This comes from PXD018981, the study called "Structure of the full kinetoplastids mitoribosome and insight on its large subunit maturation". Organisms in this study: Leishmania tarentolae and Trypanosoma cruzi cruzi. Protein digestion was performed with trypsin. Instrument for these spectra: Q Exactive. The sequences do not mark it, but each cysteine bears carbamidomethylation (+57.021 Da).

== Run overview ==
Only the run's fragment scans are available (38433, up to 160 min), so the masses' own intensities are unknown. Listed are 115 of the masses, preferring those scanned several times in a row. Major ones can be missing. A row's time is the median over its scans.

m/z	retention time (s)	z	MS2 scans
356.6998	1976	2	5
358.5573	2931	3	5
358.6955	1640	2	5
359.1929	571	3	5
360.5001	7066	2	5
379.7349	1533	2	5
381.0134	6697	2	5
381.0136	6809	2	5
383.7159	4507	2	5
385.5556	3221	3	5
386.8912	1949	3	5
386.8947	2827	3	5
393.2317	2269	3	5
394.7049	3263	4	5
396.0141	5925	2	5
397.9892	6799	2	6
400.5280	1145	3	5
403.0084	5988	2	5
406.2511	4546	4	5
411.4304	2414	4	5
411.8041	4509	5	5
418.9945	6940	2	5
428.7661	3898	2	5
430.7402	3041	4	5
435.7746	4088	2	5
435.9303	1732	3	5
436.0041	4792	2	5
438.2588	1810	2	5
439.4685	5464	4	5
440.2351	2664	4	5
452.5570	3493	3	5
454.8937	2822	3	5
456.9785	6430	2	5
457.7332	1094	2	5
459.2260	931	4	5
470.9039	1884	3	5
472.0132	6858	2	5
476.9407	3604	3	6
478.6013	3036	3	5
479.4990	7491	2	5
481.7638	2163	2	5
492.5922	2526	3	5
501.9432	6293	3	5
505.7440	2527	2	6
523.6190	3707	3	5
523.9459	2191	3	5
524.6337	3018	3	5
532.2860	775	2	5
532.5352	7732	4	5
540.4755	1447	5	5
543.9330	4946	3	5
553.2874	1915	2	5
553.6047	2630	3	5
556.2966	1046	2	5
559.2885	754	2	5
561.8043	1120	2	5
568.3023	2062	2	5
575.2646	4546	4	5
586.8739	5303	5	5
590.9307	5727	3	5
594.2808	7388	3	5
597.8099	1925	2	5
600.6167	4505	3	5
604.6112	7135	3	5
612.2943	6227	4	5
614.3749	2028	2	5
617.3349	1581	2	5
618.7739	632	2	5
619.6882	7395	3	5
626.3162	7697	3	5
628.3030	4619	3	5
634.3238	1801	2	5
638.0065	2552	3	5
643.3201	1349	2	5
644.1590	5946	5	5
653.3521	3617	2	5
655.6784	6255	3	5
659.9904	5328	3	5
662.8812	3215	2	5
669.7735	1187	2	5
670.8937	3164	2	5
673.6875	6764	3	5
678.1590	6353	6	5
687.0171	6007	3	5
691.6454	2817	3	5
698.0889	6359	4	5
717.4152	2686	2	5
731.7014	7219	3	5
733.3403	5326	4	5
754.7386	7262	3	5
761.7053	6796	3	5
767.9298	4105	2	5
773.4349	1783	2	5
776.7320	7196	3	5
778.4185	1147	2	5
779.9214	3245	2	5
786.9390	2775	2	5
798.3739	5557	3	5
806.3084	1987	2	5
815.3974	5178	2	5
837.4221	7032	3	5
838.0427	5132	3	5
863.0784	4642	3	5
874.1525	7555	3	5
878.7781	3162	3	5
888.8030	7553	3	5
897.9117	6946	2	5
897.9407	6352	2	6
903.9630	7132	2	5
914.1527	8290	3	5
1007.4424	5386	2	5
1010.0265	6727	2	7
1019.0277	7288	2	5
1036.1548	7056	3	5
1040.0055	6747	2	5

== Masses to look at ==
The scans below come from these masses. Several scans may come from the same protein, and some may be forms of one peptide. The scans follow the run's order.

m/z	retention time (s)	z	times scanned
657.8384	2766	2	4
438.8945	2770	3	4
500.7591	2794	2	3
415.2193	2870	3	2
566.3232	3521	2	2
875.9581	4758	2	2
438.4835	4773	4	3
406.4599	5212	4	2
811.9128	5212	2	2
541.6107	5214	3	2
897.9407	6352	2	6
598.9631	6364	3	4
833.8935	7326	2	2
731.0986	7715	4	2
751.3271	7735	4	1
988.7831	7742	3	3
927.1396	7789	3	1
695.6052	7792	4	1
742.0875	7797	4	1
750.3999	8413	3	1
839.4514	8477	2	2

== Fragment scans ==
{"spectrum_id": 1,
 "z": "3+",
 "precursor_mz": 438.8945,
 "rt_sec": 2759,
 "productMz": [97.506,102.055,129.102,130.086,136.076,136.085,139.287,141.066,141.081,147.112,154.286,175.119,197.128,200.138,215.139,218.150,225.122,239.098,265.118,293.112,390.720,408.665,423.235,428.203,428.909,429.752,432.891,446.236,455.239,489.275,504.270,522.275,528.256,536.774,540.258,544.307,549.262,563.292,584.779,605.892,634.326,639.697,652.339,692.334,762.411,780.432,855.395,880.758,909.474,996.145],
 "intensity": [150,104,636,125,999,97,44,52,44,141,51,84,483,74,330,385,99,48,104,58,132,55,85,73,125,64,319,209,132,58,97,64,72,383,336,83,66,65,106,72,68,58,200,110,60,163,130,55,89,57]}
First choice: ELYEKYRDAK (99%)
Source protein: Uncharacterized protein (Tc00.1047053511445.130, Q4DIY1, Trypanosoma cruzi)
Fragment ions: 136.076: Y immonium, 129.102: y1-H2O, 218.150: y2, 536.774: y8++, 540.258: b8-H2O++, 215.139: a2, 432.891: p-H2O+++, 446.236: y7-H2O++, 652.339: y5, 780.432: y6, 147.112: y1, 390.720: y6++, 455.239: y7++, 130.086: y1-NH3, 584.779: b9++, 102.055: a1, 265.118: int YE-CO, 225.122: b2-H2O, 909.474: y7, 200.138: y2-H2O, 528.256: y8-NH3++, 634.326: y5-H2O, 549.262: b8++, 563.292: int KYRD, 762.411: y6-H2O, 489.275: y4, 293.112: int YE

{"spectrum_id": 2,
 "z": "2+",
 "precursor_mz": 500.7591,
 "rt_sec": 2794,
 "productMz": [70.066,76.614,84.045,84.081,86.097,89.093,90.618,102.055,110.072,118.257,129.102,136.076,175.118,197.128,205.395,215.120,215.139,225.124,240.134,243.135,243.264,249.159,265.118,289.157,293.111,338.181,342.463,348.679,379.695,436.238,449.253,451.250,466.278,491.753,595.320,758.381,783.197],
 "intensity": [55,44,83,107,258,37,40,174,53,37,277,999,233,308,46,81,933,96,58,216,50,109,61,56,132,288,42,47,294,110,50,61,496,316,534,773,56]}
Compared with scan 1, this peptide measures about 314.16 Da lighter. Moved by the same mass, divided by the ion's charge: scan 1's y4 to 175.118 (y1 here), y5 to 338.181 (y2 here), y6 to 466.278 (y3 here), y7 to 595.320 (y4 here), y8++ to 379.695 (y5++ here).
First choice: ELYEKYR (99%)
Source protein: Uncharacterized protein (Tc00.1047053511445.130, Q4DIY1, Trypanosoma cruzi)
Fragment ions: 136.076: Y immonium, 215.139: a2, 758.381: y5, 595.320: y4, 466.278: y3, 491.753: p-H2O++, 379.695: y5++, 338.181: y2, 86.097: L/I immonium, 175.118: y1, 243.135: b2, 102.055: a1, 293.111: int YE, 436.238: y6++, 84.081: K-NH3 immonium, 225.124: b2-H2O, 84.045: E-H2O immonium, 265.118: int YE-CO, 289.157: y4-H2O++, 449.253: y3-NH3

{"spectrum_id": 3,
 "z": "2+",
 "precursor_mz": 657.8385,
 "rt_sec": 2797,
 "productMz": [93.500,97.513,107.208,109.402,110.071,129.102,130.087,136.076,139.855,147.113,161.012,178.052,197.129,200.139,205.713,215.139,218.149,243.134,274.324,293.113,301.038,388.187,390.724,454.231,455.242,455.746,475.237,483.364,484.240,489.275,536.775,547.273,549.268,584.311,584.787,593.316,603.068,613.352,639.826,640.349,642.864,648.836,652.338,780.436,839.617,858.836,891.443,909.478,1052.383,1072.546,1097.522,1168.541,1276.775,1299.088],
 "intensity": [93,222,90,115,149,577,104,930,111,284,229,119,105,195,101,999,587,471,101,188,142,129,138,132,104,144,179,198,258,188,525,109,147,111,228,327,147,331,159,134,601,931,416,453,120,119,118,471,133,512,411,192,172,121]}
The same neutral mass as scan 1, in a different charge state. Shared peaks include scan 1's y2, y4, y5, y6, y6++, y7, y7++ and y8++.
First choice: ELYEKYRDAK (99%)
Source protein: Uncharacterized protein (Tc00.1047053511445.130, Q4DIY1, Trypanosoma cruzi)
Fragment ions: 215.139: a2, 648.836: p-H2O++, 136.076: Y immonium, 218.149: y2, 129.102: y1-H2O, 536.775: y8++, 1072.546: y8, 243.134: b2, 909.478: y7, 780.436: y6, 652.338: y5, 1097.522: b8, 593.316: y9++, 147.113: y1, 584.787: b9++, 200.139: y2-H2O, 293.113: int YE, 489.275: y4, 549.268: b8++, 390.724: y6++, 388.187: b3-H2O, 584.311: y9-H2O++, 130.087: y1-NH3, 455.242: y7++

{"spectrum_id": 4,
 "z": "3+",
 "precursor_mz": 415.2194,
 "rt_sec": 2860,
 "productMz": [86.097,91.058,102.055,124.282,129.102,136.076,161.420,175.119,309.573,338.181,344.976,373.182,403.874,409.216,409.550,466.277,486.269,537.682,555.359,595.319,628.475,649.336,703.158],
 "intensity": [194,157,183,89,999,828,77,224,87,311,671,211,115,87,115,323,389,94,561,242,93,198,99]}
Compared with scan 2, the neutral mass is about 243.13 Da heavier. The peaks in common include scan 2's y1, y2, y3 and y4. Shifted by that mass: scan 2's b2 to 486.269 (b4 here).
First choice: SRELYEKYR (99%)
Source protein: Uncharacterized protein (Tc00.1047053511445.130, Q4DIY1, Trypanosoma cruzi)
Fragment ions: 136.076: Y immonium, 486.269: b4, 466.277: y3, 338.181: y2, 595.319: y4, 175.119: y1, 373.182: b3, 649.336: b5, 86.097: L/I immonium, 102.055: E immonium, 409.550: p-H2O+++ 13C, 409.216: p-H2O+++

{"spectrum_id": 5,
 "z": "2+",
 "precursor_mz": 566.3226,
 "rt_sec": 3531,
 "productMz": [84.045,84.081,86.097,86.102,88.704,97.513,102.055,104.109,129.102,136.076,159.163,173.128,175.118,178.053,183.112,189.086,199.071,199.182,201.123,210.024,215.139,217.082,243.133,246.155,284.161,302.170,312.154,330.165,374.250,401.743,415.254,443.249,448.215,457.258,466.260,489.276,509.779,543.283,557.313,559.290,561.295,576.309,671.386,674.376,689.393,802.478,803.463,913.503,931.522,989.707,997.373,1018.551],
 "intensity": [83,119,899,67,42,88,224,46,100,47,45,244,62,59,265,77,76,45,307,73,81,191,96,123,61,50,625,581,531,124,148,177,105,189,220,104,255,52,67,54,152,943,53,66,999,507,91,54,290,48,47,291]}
First choice: LSELLSDARK (99%)
Source protein: Uncharacterized protein (Tc00.1047053511445.130, Q4DIY1, Trypanosoma cruzi)
Fragment ions: 689.393: y6, 576.309: y5, 86.097: L/I immonium, 312.154: b3-H2O, 330.165: b3, 374.250: y3, 802.478: y7, 201.123: b2, 1018.551: y9, 931.522: y8, 183.112: b2-H2O, 509.779: y9++, 173.128: a2, 102.055: E immonium, 466.260: y8++, 217.082: int SE, 457.258: y8-H2O++, 443.249: b4, 415.254: a4, 401.743: y7++, 84.081: K-NH3 immonium, 489.276: y4, 129.102: y1-H2O, 243.133: int EL, 84.045: E-H2O immonium, 215.139: int EL-CO, 189.086: int SE-CO, 199.071: int SE-H2O, 557.313: p-H2O++, 913.503: y8-H2O, 671.386: y6-H2O, 302.170: a3

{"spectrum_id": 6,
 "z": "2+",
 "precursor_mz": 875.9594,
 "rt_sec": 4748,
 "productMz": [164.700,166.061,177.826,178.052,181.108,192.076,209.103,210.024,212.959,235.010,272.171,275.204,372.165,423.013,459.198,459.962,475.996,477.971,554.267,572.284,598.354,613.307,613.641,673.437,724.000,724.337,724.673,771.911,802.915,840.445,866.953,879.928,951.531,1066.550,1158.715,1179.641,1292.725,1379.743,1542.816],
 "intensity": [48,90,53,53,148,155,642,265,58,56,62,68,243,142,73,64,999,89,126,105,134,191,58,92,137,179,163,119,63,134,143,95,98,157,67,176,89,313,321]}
First choice: AHYSLIDYDRIEKK (99%)
Source protein: Uncharacterized protein (Tc00.1047053511445.130, Q4DIY1, Trypanosoma cruzi)
Fragment ions: 209.103: b2, 1542.816: y12, 1379.743: y11, 372.165: b3, 1179.641: y9, 1066.550: y8, 181.108: a2, 866.953: p-H2O++, 840.445: y13++, 554.267: b5-H2O, 771.911: y12++, 572.284: b5, 951.531: y7, 673.437: y5, 1292.725: y10, 459.198: b4, 275.204: y2, 802.915: b13++

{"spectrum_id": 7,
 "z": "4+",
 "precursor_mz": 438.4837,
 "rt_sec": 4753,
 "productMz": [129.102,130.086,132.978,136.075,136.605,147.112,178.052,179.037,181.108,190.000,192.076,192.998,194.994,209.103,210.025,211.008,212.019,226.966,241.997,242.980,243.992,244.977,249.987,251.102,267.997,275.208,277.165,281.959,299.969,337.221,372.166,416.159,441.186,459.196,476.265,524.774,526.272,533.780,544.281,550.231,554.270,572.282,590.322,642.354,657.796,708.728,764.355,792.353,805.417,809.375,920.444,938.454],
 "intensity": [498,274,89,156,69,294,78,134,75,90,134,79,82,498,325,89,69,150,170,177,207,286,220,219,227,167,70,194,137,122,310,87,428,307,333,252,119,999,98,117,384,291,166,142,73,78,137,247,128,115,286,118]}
The same neutral mass as scan 6, in a different charge state and at about the same time. Shared peaks include scan 6's b2, b3, b4, b5 and y2.
First choice: AHYSLIDYDRIEKK (99%)
Source protein: Uncharacterized protein (Tc00.1047053511445.130, Q4DIY1, Trypanosoma cruzi)
Fragment ions: 533.780: y8++, 129.102: y1-H2O, 209.103: b2, 441.186: b4-H2O, 554.270: b5-H2O, 476.265: y7++, 372.166: b3, 459.196: b4, 147.112: y1, 572.282: b5, 130.086: y1-NH3, 524.774: y8-H2O++, 251.102: int YS, 275.208: y2, 590.322: y9++, 136.075: Y immonium, 337.221: y5++, 181.108: a2

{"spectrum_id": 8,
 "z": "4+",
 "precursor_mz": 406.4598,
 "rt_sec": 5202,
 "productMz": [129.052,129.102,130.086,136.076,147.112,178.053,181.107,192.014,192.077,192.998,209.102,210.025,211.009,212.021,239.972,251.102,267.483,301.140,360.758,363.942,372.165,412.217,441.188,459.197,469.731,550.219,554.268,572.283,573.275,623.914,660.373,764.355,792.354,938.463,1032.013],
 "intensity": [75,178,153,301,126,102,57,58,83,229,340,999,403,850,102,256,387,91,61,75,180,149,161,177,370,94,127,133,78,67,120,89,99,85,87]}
Compared with scan 6, this peptide measures about 128.09 Da lighter. The peaks in common include that scan's b2, b3, b4 and b5. Shifted by that mass: scan 6's y2 to 147.112 (y1 here), y8 to 938.463 (y7 here).
First choice: AHYSLIDYDRIEK (99%)
Source protein: Uncharacterized protein (Tc00.1047053511445.130, Q4DIY1, Trypanosoma cruzi)
Fragment ions: 469.731: y7++, 209.102: b2, 136.076: Y immonium, 372.165: b3, 129.102: y1-H2O, 459.197: b4, 441.188: b4-H2O, 130.086: y1-NH3, 412.217: y6++, 572.283: b5, 554.268: b5-H2O, 147.112: y1, 550.219: int DYDR, 938.463: y7, 181.107: a2

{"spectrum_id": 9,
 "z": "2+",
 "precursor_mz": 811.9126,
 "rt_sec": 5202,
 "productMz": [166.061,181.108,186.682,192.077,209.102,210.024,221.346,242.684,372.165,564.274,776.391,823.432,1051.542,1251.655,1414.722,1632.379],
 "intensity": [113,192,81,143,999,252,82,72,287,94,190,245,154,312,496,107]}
Compared with scan 6, the neutral mass is about 128.09 Da lighter. The peaks in common include that scan's b2 and b3. Moved by the same mass, divided by the ion's charge: that scan's y7 to 823.432 (y6 here), y9 to 1051.542 (y8 here), y11 to 1251.655 (y10 here), y12 to 1414.722 (y11 here), y13++ to 776.391 (y12++ here).
First choice: AHYSLIDYDRIEK (90%)
Source protein: Uncharacterized protein (Tc00.1047053511445.130, Q4DIY1, Trypanosoma cruzi)
Fragment ions: 209.102: b2, 1414.722: y11, 1251.655: y10, 372.165: b3, 823.432: y6, 181.108: a2, 776.391: y12++, 1051.542: y8

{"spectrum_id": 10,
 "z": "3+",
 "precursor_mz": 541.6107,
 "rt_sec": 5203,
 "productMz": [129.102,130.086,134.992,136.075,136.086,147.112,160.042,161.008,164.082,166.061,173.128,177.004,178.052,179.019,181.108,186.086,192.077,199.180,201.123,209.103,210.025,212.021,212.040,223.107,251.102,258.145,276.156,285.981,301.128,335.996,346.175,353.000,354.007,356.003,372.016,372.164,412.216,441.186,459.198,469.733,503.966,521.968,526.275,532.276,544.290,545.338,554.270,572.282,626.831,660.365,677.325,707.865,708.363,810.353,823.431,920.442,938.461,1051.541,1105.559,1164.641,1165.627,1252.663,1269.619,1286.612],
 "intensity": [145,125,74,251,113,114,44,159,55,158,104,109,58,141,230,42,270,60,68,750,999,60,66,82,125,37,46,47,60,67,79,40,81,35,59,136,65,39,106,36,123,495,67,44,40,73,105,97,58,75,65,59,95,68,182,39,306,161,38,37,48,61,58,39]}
The same neutral mass as scan 8, at another charge and at about the same time. The peaks in common include scan 8's b2, b3, b4, b5, y1, y6++, y7 and y7++.
First choice: AHYSLIDYDRIEK (99%)
Source protein: Uncharacterized protein (Tc00.1047053511445.130, Q4DIY1, Trypanosoma cruzi)
Fragment ions: 209.103: b2, 938.461: y7, 136.075: Y immonium, 181.108: a2, 823.431: y6, 1051.541: y8, 129.102: y1-H2O, 372.164: b3, 130.086: y1-NH3, 251.102: int YS, 147.112: y1, 459.198: b4, 554.270: b5-H2O, 173.128: int SL-CO, 572.282: b5, 708.363: y11++ 13C, 223.107: int YS-CO, 660.365: y5, 545.338: y4, 201.123: int SL, 526.275: y8++, 412.216: y6++, 301.128: int HY, 707.865: y11++, 276.156: y2, 544.290: a5, 920.442: y7-H2O, 441.186: b4-H2O, 258.145: y2-H2O, 469.733: y7++

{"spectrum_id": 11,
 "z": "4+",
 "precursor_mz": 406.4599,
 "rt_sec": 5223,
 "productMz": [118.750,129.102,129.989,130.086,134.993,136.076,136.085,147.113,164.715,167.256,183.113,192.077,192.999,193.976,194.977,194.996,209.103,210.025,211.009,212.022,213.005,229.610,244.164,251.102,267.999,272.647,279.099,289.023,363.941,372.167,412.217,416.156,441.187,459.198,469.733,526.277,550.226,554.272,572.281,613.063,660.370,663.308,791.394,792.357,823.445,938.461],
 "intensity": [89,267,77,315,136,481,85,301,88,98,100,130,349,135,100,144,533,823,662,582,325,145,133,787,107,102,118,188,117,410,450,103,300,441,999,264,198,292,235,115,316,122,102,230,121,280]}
Same neutral mass as scan 9, at another charge and at about the same time. The peaks in common include that scan's b2, b3 and y6.
First choice: AHYSLIDYDRIEK (99%)
Source protein: Uncharacterized protein (Tc00.1047053511445.130, Q4DIY1, Trypanosoma cruzi)
Fragment ions: 469.733: y7++, 251.102: int YS, 209.103: b2, 136.076: Y immonium, 412.217: y6++, 459.198: b4, 372.167: b3, 660.370: y5, 130.086: y1-NH3, 147.113: y1, 441.187: b4-H2O, 554.272: b5-H2O, 938.461: y7, 129.102: y1-H2O, 526.277: y8++, 572.281: b5, 550.226: int DYDR, 823.445: y6, 279.099: int DY

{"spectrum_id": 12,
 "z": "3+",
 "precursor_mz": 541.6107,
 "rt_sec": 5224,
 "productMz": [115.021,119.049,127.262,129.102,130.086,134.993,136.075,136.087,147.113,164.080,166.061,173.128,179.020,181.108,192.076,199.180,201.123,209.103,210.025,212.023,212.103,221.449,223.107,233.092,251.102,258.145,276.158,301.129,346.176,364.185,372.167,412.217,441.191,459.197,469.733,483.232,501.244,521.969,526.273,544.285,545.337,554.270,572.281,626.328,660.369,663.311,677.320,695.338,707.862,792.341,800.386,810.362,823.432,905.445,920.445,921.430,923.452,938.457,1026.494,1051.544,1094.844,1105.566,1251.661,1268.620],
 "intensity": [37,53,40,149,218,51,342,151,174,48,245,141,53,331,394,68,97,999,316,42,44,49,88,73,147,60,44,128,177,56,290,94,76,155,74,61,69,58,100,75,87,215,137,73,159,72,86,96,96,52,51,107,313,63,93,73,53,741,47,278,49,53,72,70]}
Same precursor as scan 10 and at about the same time. Shared peaks include scan 10's y5, y6, y6++, y7, y7++, y8, y8++ and y11++.
First choice: AHYSLIDYDRIEK (99%)
Source protein: Uncharacterized protein (Tc00.1047053511445.130, Q4DIY1, Trypanosoma cruzi)
Fragment ions: 209.103: b2, 938.457: y7, 136.075: Y immonium, 181.108: a2, 823.432: y6, 372.167: b3, 1051.544: y8, 130.086: y1-NH3, 554.270: b5-H2O, 346.176: int YSL-H2O, 147.113: y1, 660.369: y5, 459.197: b4, 129.102: y1-H2O, 251.102: int YS, 173.128: int SL-CO, 572.281: b5, 301.129: int HY, 526.273: y8++, 201.123: int SL, 707.862: y11++, 412.217: y6++, 920.445: y7-H2O, 223.107: int YS-CO, 545.337: y4, 441.191: b4-H2O, 544.285: a5, 469.733: y7++, 233.092: int YS-H2O, 921.430: y7-NH3, 626.328: y10++, 1251.661: y10, 501.244: int HYSL, 258.145: y2-H2O, 364.185: int YSL, 800.386: b7, 276.158: y2

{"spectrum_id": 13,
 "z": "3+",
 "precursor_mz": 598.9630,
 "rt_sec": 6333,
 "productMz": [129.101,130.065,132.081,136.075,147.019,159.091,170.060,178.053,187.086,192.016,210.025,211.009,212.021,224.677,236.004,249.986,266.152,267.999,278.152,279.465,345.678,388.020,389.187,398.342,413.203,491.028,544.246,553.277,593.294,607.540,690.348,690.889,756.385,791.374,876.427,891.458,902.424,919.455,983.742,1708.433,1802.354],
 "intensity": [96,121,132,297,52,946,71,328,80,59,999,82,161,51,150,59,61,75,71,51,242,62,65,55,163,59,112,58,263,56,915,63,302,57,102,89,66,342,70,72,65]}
First choice: KAQLGEEYWPSVEMK (90%)
Source protein: Uncharacterized protein (Tc00.1047053511445.130, Q4DIY1, Trypanosoma cruzi)
Fragment ions: 159.091: W immonium, 690.348: y6, 919.455: b8, 756.385: b7, 136.075: Y immonium, 593.294: y5, 345.678: y6++, 413.203: int PSVE, 544.246: int PSVEM, 876.427: y7, 129.101: y1-H2O, 891.458: a8, 278.152: y2, 902.424: b8-NH3, 389.187: y3-H2O, 553.277: b9++

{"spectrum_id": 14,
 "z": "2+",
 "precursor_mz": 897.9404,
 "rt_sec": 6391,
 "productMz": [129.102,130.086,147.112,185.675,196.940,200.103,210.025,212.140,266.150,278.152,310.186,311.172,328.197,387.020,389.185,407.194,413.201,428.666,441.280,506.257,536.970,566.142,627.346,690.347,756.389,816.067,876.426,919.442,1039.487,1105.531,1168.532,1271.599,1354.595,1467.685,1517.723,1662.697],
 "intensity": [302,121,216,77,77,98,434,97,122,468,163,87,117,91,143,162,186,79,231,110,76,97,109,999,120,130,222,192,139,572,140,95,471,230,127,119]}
The same neutral mass as scan 13, at another charge. The peaks in common include scan 13's b7, b8, y2, y6 and y7.
First choice: KAQLGEEYWPSVEMK (99%)
Source protein: Uncharacterized protein (Tc00.1047053511445.130, Q4DIY1, Trypanosoma cruzi)
Fragment ions: 690.347: y6, 1105.531: b9, 1354.595: y11, 278.152: y2, 129.102: y1-H2O, 441.280: b4, 1467.685: y12, 876.426: y7, 147.112: y1, 919.442: b8, 413.201: int PSVE, 310.186: b3-H2O, 407.194: y3, 389.185: y3-H2O, 1168.532: y9, 1039.487: y8, 1517.723: b13, 130.086: y1-NH3, 756.389: b7, 328.197: b3, 627.346: b6, 200.103: int AQ, 1271.599: b11-H2O, 311.172: b3-NH3

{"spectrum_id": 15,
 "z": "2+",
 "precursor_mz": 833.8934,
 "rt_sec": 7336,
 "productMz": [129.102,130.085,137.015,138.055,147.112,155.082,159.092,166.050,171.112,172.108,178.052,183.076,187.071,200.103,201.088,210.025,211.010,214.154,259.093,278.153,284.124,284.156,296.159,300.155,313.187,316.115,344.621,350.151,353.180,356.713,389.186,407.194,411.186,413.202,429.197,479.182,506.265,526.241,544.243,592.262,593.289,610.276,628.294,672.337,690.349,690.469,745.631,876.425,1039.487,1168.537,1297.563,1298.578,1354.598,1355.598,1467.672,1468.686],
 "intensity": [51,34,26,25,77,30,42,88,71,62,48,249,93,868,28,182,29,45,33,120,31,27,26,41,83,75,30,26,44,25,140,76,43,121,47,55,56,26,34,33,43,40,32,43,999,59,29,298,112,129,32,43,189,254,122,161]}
Compared with scan 14, the neutral mass is about 128.09 Da lighter. Recurring here: that scan's y2, y3, y6, y7, y8, y9, y11 and y12. Moved by the same mass: that scan's b3 to 200.103 (b2 here), b4 to 313.187 (b3 here), b7 to 628.294 (b6 here).
First choice: AQLGEEYWPSVEMK (99%)
Source protein: Uncharacterized protein (Tc00.1047053511445.130, Q4DIY1, Trypanosoma cruzi)
Fragment ions: 690.349: y6, 200.103: b2, 876.425: y7, 1355.598: y11 13C, 183.076: b2-NH3, 1354.598: y11, 1468.686: y12 13C, 389.186: y3-H2O, 1168.537: y9, 1467.672: y12, 413.202: int PSVE, 278.153: y2, 1039.487: y8, 187.071: int GE, 313.187: b3, 147.112: y1, 407.194: y3, 316.115: int GEE, 171.112: int LG, 172.108: a2, 506.265: y4, 129.102: y1-H2O, 429.197: int LGEE, 353.180: b4-NH3, 1298.578: y10 13C, 672.337: y6-H2O, 593.289: y5, 159.092: W immonium, 300.155: int LGE, 610.276: b6-H2O, 130.085: y1-NH3, 544.243: int PSVEM, 259.093: int EE, 1297.563: y10, 628.294: b6, 350.151: int YW, 296.159: b3-NH3

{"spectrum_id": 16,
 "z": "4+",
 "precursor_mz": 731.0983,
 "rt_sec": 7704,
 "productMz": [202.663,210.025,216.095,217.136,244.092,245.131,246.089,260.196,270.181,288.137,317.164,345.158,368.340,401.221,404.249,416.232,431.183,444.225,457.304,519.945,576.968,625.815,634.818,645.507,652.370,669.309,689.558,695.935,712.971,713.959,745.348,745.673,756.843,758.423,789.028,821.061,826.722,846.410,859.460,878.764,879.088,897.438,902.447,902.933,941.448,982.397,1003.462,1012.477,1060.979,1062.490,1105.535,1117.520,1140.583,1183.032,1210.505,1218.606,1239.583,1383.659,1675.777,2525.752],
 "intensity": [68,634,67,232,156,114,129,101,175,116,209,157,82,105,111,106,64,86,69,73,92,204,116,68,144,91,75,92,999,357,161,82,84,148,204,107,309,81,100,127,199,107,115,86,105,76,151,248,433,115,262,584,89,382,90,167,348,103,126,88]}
First choice: VGMGVLMLDSDKYEDQKDNMTFGSIK (99%)
Source protein: Uncharacterized protein (Tc00.1047053511445.130, Q4DIY1, Trypanosoma cruzi)
Fragment ions: 1117.520: y19++, 1060.979: y18++, 1183.032: y20++, 1239.583: y21++, 826.722: y21+++, 1012.477: y9, 217.136: int LM-CO, 317.164: a4, 789.028: y20+++, 625.815: y11-H2O++, 270.181: int GVL, 745.348: y19+++, 345.158: b4, 244.092: int DQ, 1003.462: y17++, 652.370: y6, 246.089: int NM, 878.764: y23+++, 1675.777: y14, 288.137: b3, 634.818: y11++, 902.447: y15++, 245.131: int LM, 404.249: y4, 897.438: y8, 416.232: a5, 941.448: y25+++, 401.221: int MGVL, 1383.659: y12, 260.196: y2, 669.309: y17+++, 1140.583: y10, 444.225: b5, 756.843: y13++

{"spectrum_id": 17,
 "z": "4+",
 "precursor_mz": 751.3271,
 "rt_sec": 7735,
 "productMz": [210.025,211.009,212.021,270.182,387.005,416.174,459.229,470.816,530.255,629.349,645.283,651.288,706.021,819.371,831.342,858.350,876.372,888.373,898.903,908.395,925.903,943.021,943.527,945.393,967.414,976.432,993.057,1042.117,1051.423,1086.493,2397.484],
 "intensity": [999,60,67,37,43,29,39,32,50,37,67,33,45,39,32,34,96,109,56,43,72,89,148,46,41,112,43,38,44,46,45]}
First choice: KASDGADADGYTVDILQDALSSEDNEKH with a calcium ion in place of two protons (+37.947 Da); the site is not settled (40%)
Source protein: Uncharacterized protein (Tc00.1047053511445.130, Q4DIY1, Trypanosoma cruzi), if the peptide is right
Fragment ions: 976.432: y17++, 888.373: b10, 876.372: y15++, 925.903: y16++, 645.283: b7, 530.255: b6, 1086.493: y19++, 945.393: y8, 1051.423: b11, 967.414: y17-H2O++, 459.229: b5, 858.350: y7, 651.288: y17+++, 831.342: b9, 416.174: b9++

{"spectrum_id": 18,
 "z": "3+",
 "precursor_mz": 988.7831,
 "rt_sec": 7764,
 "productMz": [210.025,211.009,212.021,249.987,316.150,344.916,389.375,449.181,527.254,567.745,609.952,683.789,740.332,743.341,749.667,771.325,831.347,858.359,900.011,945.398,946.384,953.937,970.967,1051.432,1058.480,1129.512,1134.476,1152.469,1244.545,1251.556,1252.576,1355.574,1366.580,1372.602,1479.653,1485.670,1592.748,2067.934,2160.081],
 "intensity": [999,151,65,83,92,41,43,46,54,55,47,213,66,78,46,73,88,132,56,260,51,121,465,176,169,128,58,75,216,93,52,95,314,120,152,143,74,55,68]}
First choice: KASDGADADGYTVDILQDALSSEDNEKH (99%)
Source protein: Uncharacterized protein (Tc00.1047053511445.130, Q4DIY1, Trypanosoma cruzi)
Fragment ions: 1366.580: b14, 945.398: y8, 1244.545: y11, 683.789: b14++, 1051.432: b11, 1058.480: y9, 1479.653: b15, 1485.670: y13, 858.359: y7, 1129.512: y10, 953.937: b19++, 1372.602: y12, 1355.574: y12-NH3, 1251.556: b13, 316.150: int TVD, 831.347: b9, 743.341: y13++, 1152.469: b12, 1592.748: b16, 771.325: y6, 740.332: b15++, 1134.476: b12-H2O, 567.745: b12-H2O++, 527.254: y4

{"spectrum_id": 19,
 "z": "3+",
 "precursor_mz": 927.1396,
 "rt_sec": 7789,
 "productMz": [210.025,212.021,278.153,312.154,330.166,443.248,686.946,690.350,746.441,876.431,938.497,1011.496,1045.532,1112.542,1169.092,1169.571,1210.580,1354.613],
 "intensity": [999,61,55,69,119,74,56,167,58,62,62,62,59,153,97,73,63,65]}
Against scan 13, the neutral mass is about 984.53 Da heavier. The peaks in common include that scan's y2, y6 and y7. Moved by the same mass, divided by the ion's charge: that scan's b9++ to 1045.532 (b18++ here).
First choice: LSELLSDARKAQLGEEYWPSVEMK (90%)
Source protein: Uncharacterized protein (Tc00.1047053511445.130, Q4DIY1, Trypanosoma cruzi)
Fragment ions: 690.350: y6, 1112.542: y19++, 330.166: b3, 1169.092: y20++, 443.248: b4, 312.154: b3-H2O, 1354.613: y11, 876.431: y7, 1011.496: y17++, 1045.532: b18++, 278.153: y2

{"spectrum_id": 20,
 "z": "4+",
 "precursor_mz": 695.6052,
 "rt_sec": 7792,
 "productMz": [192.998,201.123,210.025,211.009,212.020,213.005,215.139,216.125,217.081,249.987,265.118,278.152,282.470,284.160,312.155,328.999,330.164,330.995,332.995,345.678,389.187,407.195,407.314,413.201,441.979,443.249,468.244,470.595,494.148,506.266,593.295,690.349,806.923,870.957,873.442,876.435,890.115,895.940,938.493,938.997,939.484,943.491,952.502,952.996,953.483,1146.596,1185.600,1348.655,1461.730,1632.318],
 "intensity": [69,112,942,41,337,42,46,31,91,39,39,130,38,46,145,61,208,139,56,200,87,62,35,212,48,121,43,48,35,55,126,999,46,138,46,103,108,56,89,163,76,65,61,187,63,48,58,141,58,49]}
Same neutral mass as scan 19, in a different charge state and at about the same time. Recurring here: that scan's b3, b4, y2 and y6.
First choice: LSELLSDARKAQLGEEYWPSVEMK (90%)
Source protein: Uncharacterized protein (Tc00.1047053511445.130, Q4DIY1, Trypanosoma cruzi)
Fragment ions: 690.349: y6, 413.201: int PSVE, 330.164: b3, 345.678: y6++, 312.155: b3-H2O, 870.957: b16++, 278.152: y2, 593.295: y5, 443.249: b4, 201.123: b2, 217.081: int SE, 389.187: y3-H2O, 943.491: b17-H2O++, 407.195: y3, 506.266: y4, 284.160: int PSV

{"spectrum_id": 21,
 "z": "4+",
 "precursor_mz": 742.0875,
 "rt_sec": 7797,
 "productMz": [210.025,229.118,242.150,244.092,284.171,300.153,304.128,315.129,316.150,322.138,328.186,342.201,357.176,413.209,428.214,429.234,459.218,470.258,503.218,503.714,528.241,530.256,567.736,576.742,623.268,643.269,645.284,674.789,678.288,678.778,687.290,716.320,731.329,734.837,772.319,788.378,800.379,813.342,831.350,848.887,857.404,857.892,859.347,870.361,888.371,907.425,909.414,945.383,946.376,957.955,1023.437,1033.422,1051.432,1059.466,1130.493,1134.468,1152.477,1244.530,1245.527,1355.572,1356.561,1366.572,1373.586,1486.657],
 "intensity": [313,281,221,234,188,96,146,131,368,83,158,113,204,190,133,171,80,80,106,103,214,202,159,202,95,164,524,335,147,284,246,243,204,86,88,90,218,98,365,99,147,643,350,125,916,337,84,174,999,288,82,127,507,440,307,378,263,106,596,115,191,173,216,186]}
Compared with scan 18, the neutral mass is about 0.99 Da heavier. Recurring here: scan 18's b9, b11, b12 and b14. Moved by the same mass: scan 18's y4 to 528.241, y6 to 772.319, y7 to 859.347, y8 to 946.376, y9 to 1059.466.
First choice: KASDGADADGYTVDILQDALSSEDN(deam)EKH (98%)
Source protein: Uncharacterized protein (Tc00.1047053511445.130, Q4DIY1, Trypanosoma cruzi)
Fragment ions: 946.376: y8, 888.371: b10, 857.892: y15++, 1245.527: y11, 645.284: b7, 1051.432: b11, 1059.466: y9, 1134.468: b12-H2O, 316.150: int TVD, 831.350: b9, 859.347: y7, 907.425: y16++, 674.789: b14-H2O++, 1130.493: y10, 957.955: y17++, 678.778: y12-NH3++, 229.118: int DI, 1152.477: b12, 687.290: y12++, 716.320: b8, 244.092: int QD, 242.150: int LQ, 800.379: y14++, 1373.586: y12, 528.241: y4, 731.329: b15-H2O++, 357.176: int LQD, 576.742: b12++, 530.256: b6, 1356.561: y12-NH3, 413.209: y3, 284.171: y2, 1486.657: y13, 1366.572: b14, 429.234: int TVDI, 643.269: y5, 567.736: b12-H2O++, 328.186: int VDI, 678.288: y12-H2O++, 428.214: int LQDA, 315.129: int QDA, 1033.422: b11-H2O, 870.361: b10-H2O, 1355.572: y12-H2O, 342.201: int DIL, 848.887: y15-H2O++, 813.342: b9-H2O, 300.153: int DAL, 623.268: y11++, 788.378: b16-NH3++, 772.319: y6, 734.837: y13-H2O++, 909.414: b18-H2O++, 322.138: y5++, 1023.437: a11, 470.258: int DILQ, 459.218: b5

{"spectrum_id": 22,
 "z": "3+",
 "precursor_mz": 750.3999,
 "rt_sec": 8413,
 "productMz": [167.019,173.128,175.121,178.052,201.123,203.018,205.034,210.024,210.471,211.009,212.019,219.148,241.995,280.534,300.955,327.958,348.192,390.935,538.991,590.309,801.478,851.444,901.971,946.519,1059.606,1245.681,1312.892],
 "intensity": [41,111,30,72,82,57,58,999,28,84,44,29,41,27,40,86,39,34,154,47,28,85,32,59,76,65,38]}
First choice: SLFVTPMDLWLEVKGMQVR (99%)
Source protein: Uncharacterized protein (Tc00.1047053511445.130, Q4DIY1, Trypanosoma cruzi)
Fragment ions: 173.128: a2, 851.444: y14++, 201.123: b2, 1059.606: y9, 1245.681: y10, 946.519: y8, 590.309: y5, 348.192: b3, 901.971: y15++, 175.121: y1

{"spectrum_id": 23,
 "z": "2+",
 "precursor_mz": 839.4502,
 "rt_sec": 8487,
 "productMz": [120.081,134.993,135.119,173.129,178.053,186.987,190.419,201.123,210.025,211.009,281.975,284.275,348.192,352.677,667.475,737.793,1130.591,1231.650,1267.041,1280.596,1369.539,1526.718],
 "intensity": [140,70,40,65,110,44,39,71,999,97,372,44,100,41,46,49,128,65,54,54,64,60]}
First choice: SLFVTPMDLWLEVK (90%)
Source protein: Uncharacterized protein (Tc00.1047053511445.130, Q4DIY1, Trypanosoma cruzi)
Fragment ions: 120.081: F immonium, 1130.591: y9, 348.192: b3, 201.123: b2, 173.129: a2, 1231.650: y10

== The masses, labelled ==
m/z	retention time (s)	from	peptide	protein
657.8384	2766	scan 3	ELYEKYRDAK	Uncharacterized protein (Q4DIY1)
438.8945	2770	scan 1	ELYEKYRDAK	Uncharacterized protein (Q4DIY1)
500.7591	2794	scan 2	ELYEKYR	Uncharacterized protein (Q4DIY1)
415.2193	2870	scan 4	SRELYEKYR	Uncharacterized protein (Q4DIY1)
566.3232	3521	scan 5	LSELLSDARK	Uncharacterized protein (Q4DIY1)
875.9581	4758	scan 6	AHYSLIDYDRIEKK	Uncharacterized protein (Q4DIY1)
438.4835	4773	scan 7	AHYSLIDYDRIEKK	Uncharacterized protein (Q4DIY1)
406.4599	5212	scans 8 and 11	AHYSLIDYDRIEK	Uncharacterized protein (Q4DIY1)
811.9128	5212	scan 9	AHYSLIDYDRIEK	Uncharacterized protein (Q4DIY1)
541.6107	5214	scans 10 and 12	AHYSLIDYDRIEK	Uncharacterized protein (Q4DIY1)
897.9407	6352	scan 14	KAQLGEEYWPSVEMK	Uncharacterized protein (Q4DIY1)
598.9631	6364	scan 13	KAQLGEEYWPSVEMK	Uncharacterized protein (Q4DIY1)
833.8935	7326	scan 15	AQLGEEYWPSVEMK	Uncharacterized protein (Q4DIY1)
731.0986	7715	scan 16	VGMGVLMLDSDKYEDQKDNMTFGSIK	Uncharacterized protein (Q4DIY1)
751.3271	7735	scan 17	KASDGADADGYTVDILQDALSSEDNEKH plus a calcium ion in place of two protons (+37.947 Da), site not determined (only a guess)	Uncharacterized protein (Q4DIY1), if the peptide is right
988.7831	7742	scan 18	KASDGADADGYTVDILQDALSSEDNEKH	Uncharacterized protein (Q4DIY1)
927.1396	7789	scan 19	LSELLSDARKAQLGEEYWPSVEMK	Uncharacterized protein (Q4DIY1)
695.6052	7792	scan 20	LSELLSDARKAQLGEEYWPSVEMK	Uncharacterized protein (Q4DIY1)
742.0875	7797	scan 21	KASDGADADGYTVDILQDALSSEDN(deam)EKH	Uncharacterized protein (Q4DIY1)
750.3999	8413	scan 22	SLFVTPMDLWLEVKGMQVR	Uncharacterized protein (Q4DIY1)
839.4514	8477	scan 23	SLFVTPMDLWLEVK	Uncharacterized protein (Q4DIY1)

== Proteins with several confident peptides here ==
- Scans 1, 2, 3, 4, 5, 6, 7, 8, 9, 10, 11, 12, 13, 14, 15, 16, 18, 19, 20, 21, 22 and 23: 13 peptides of Uncharacterized protein (Tc00.1047053511445.130, Q4DIY1, Trypanosoma cruzi). These scans cover residues 741-790, 800-825 and 828-874 of its 874 residues. Scan 17 may belong here too.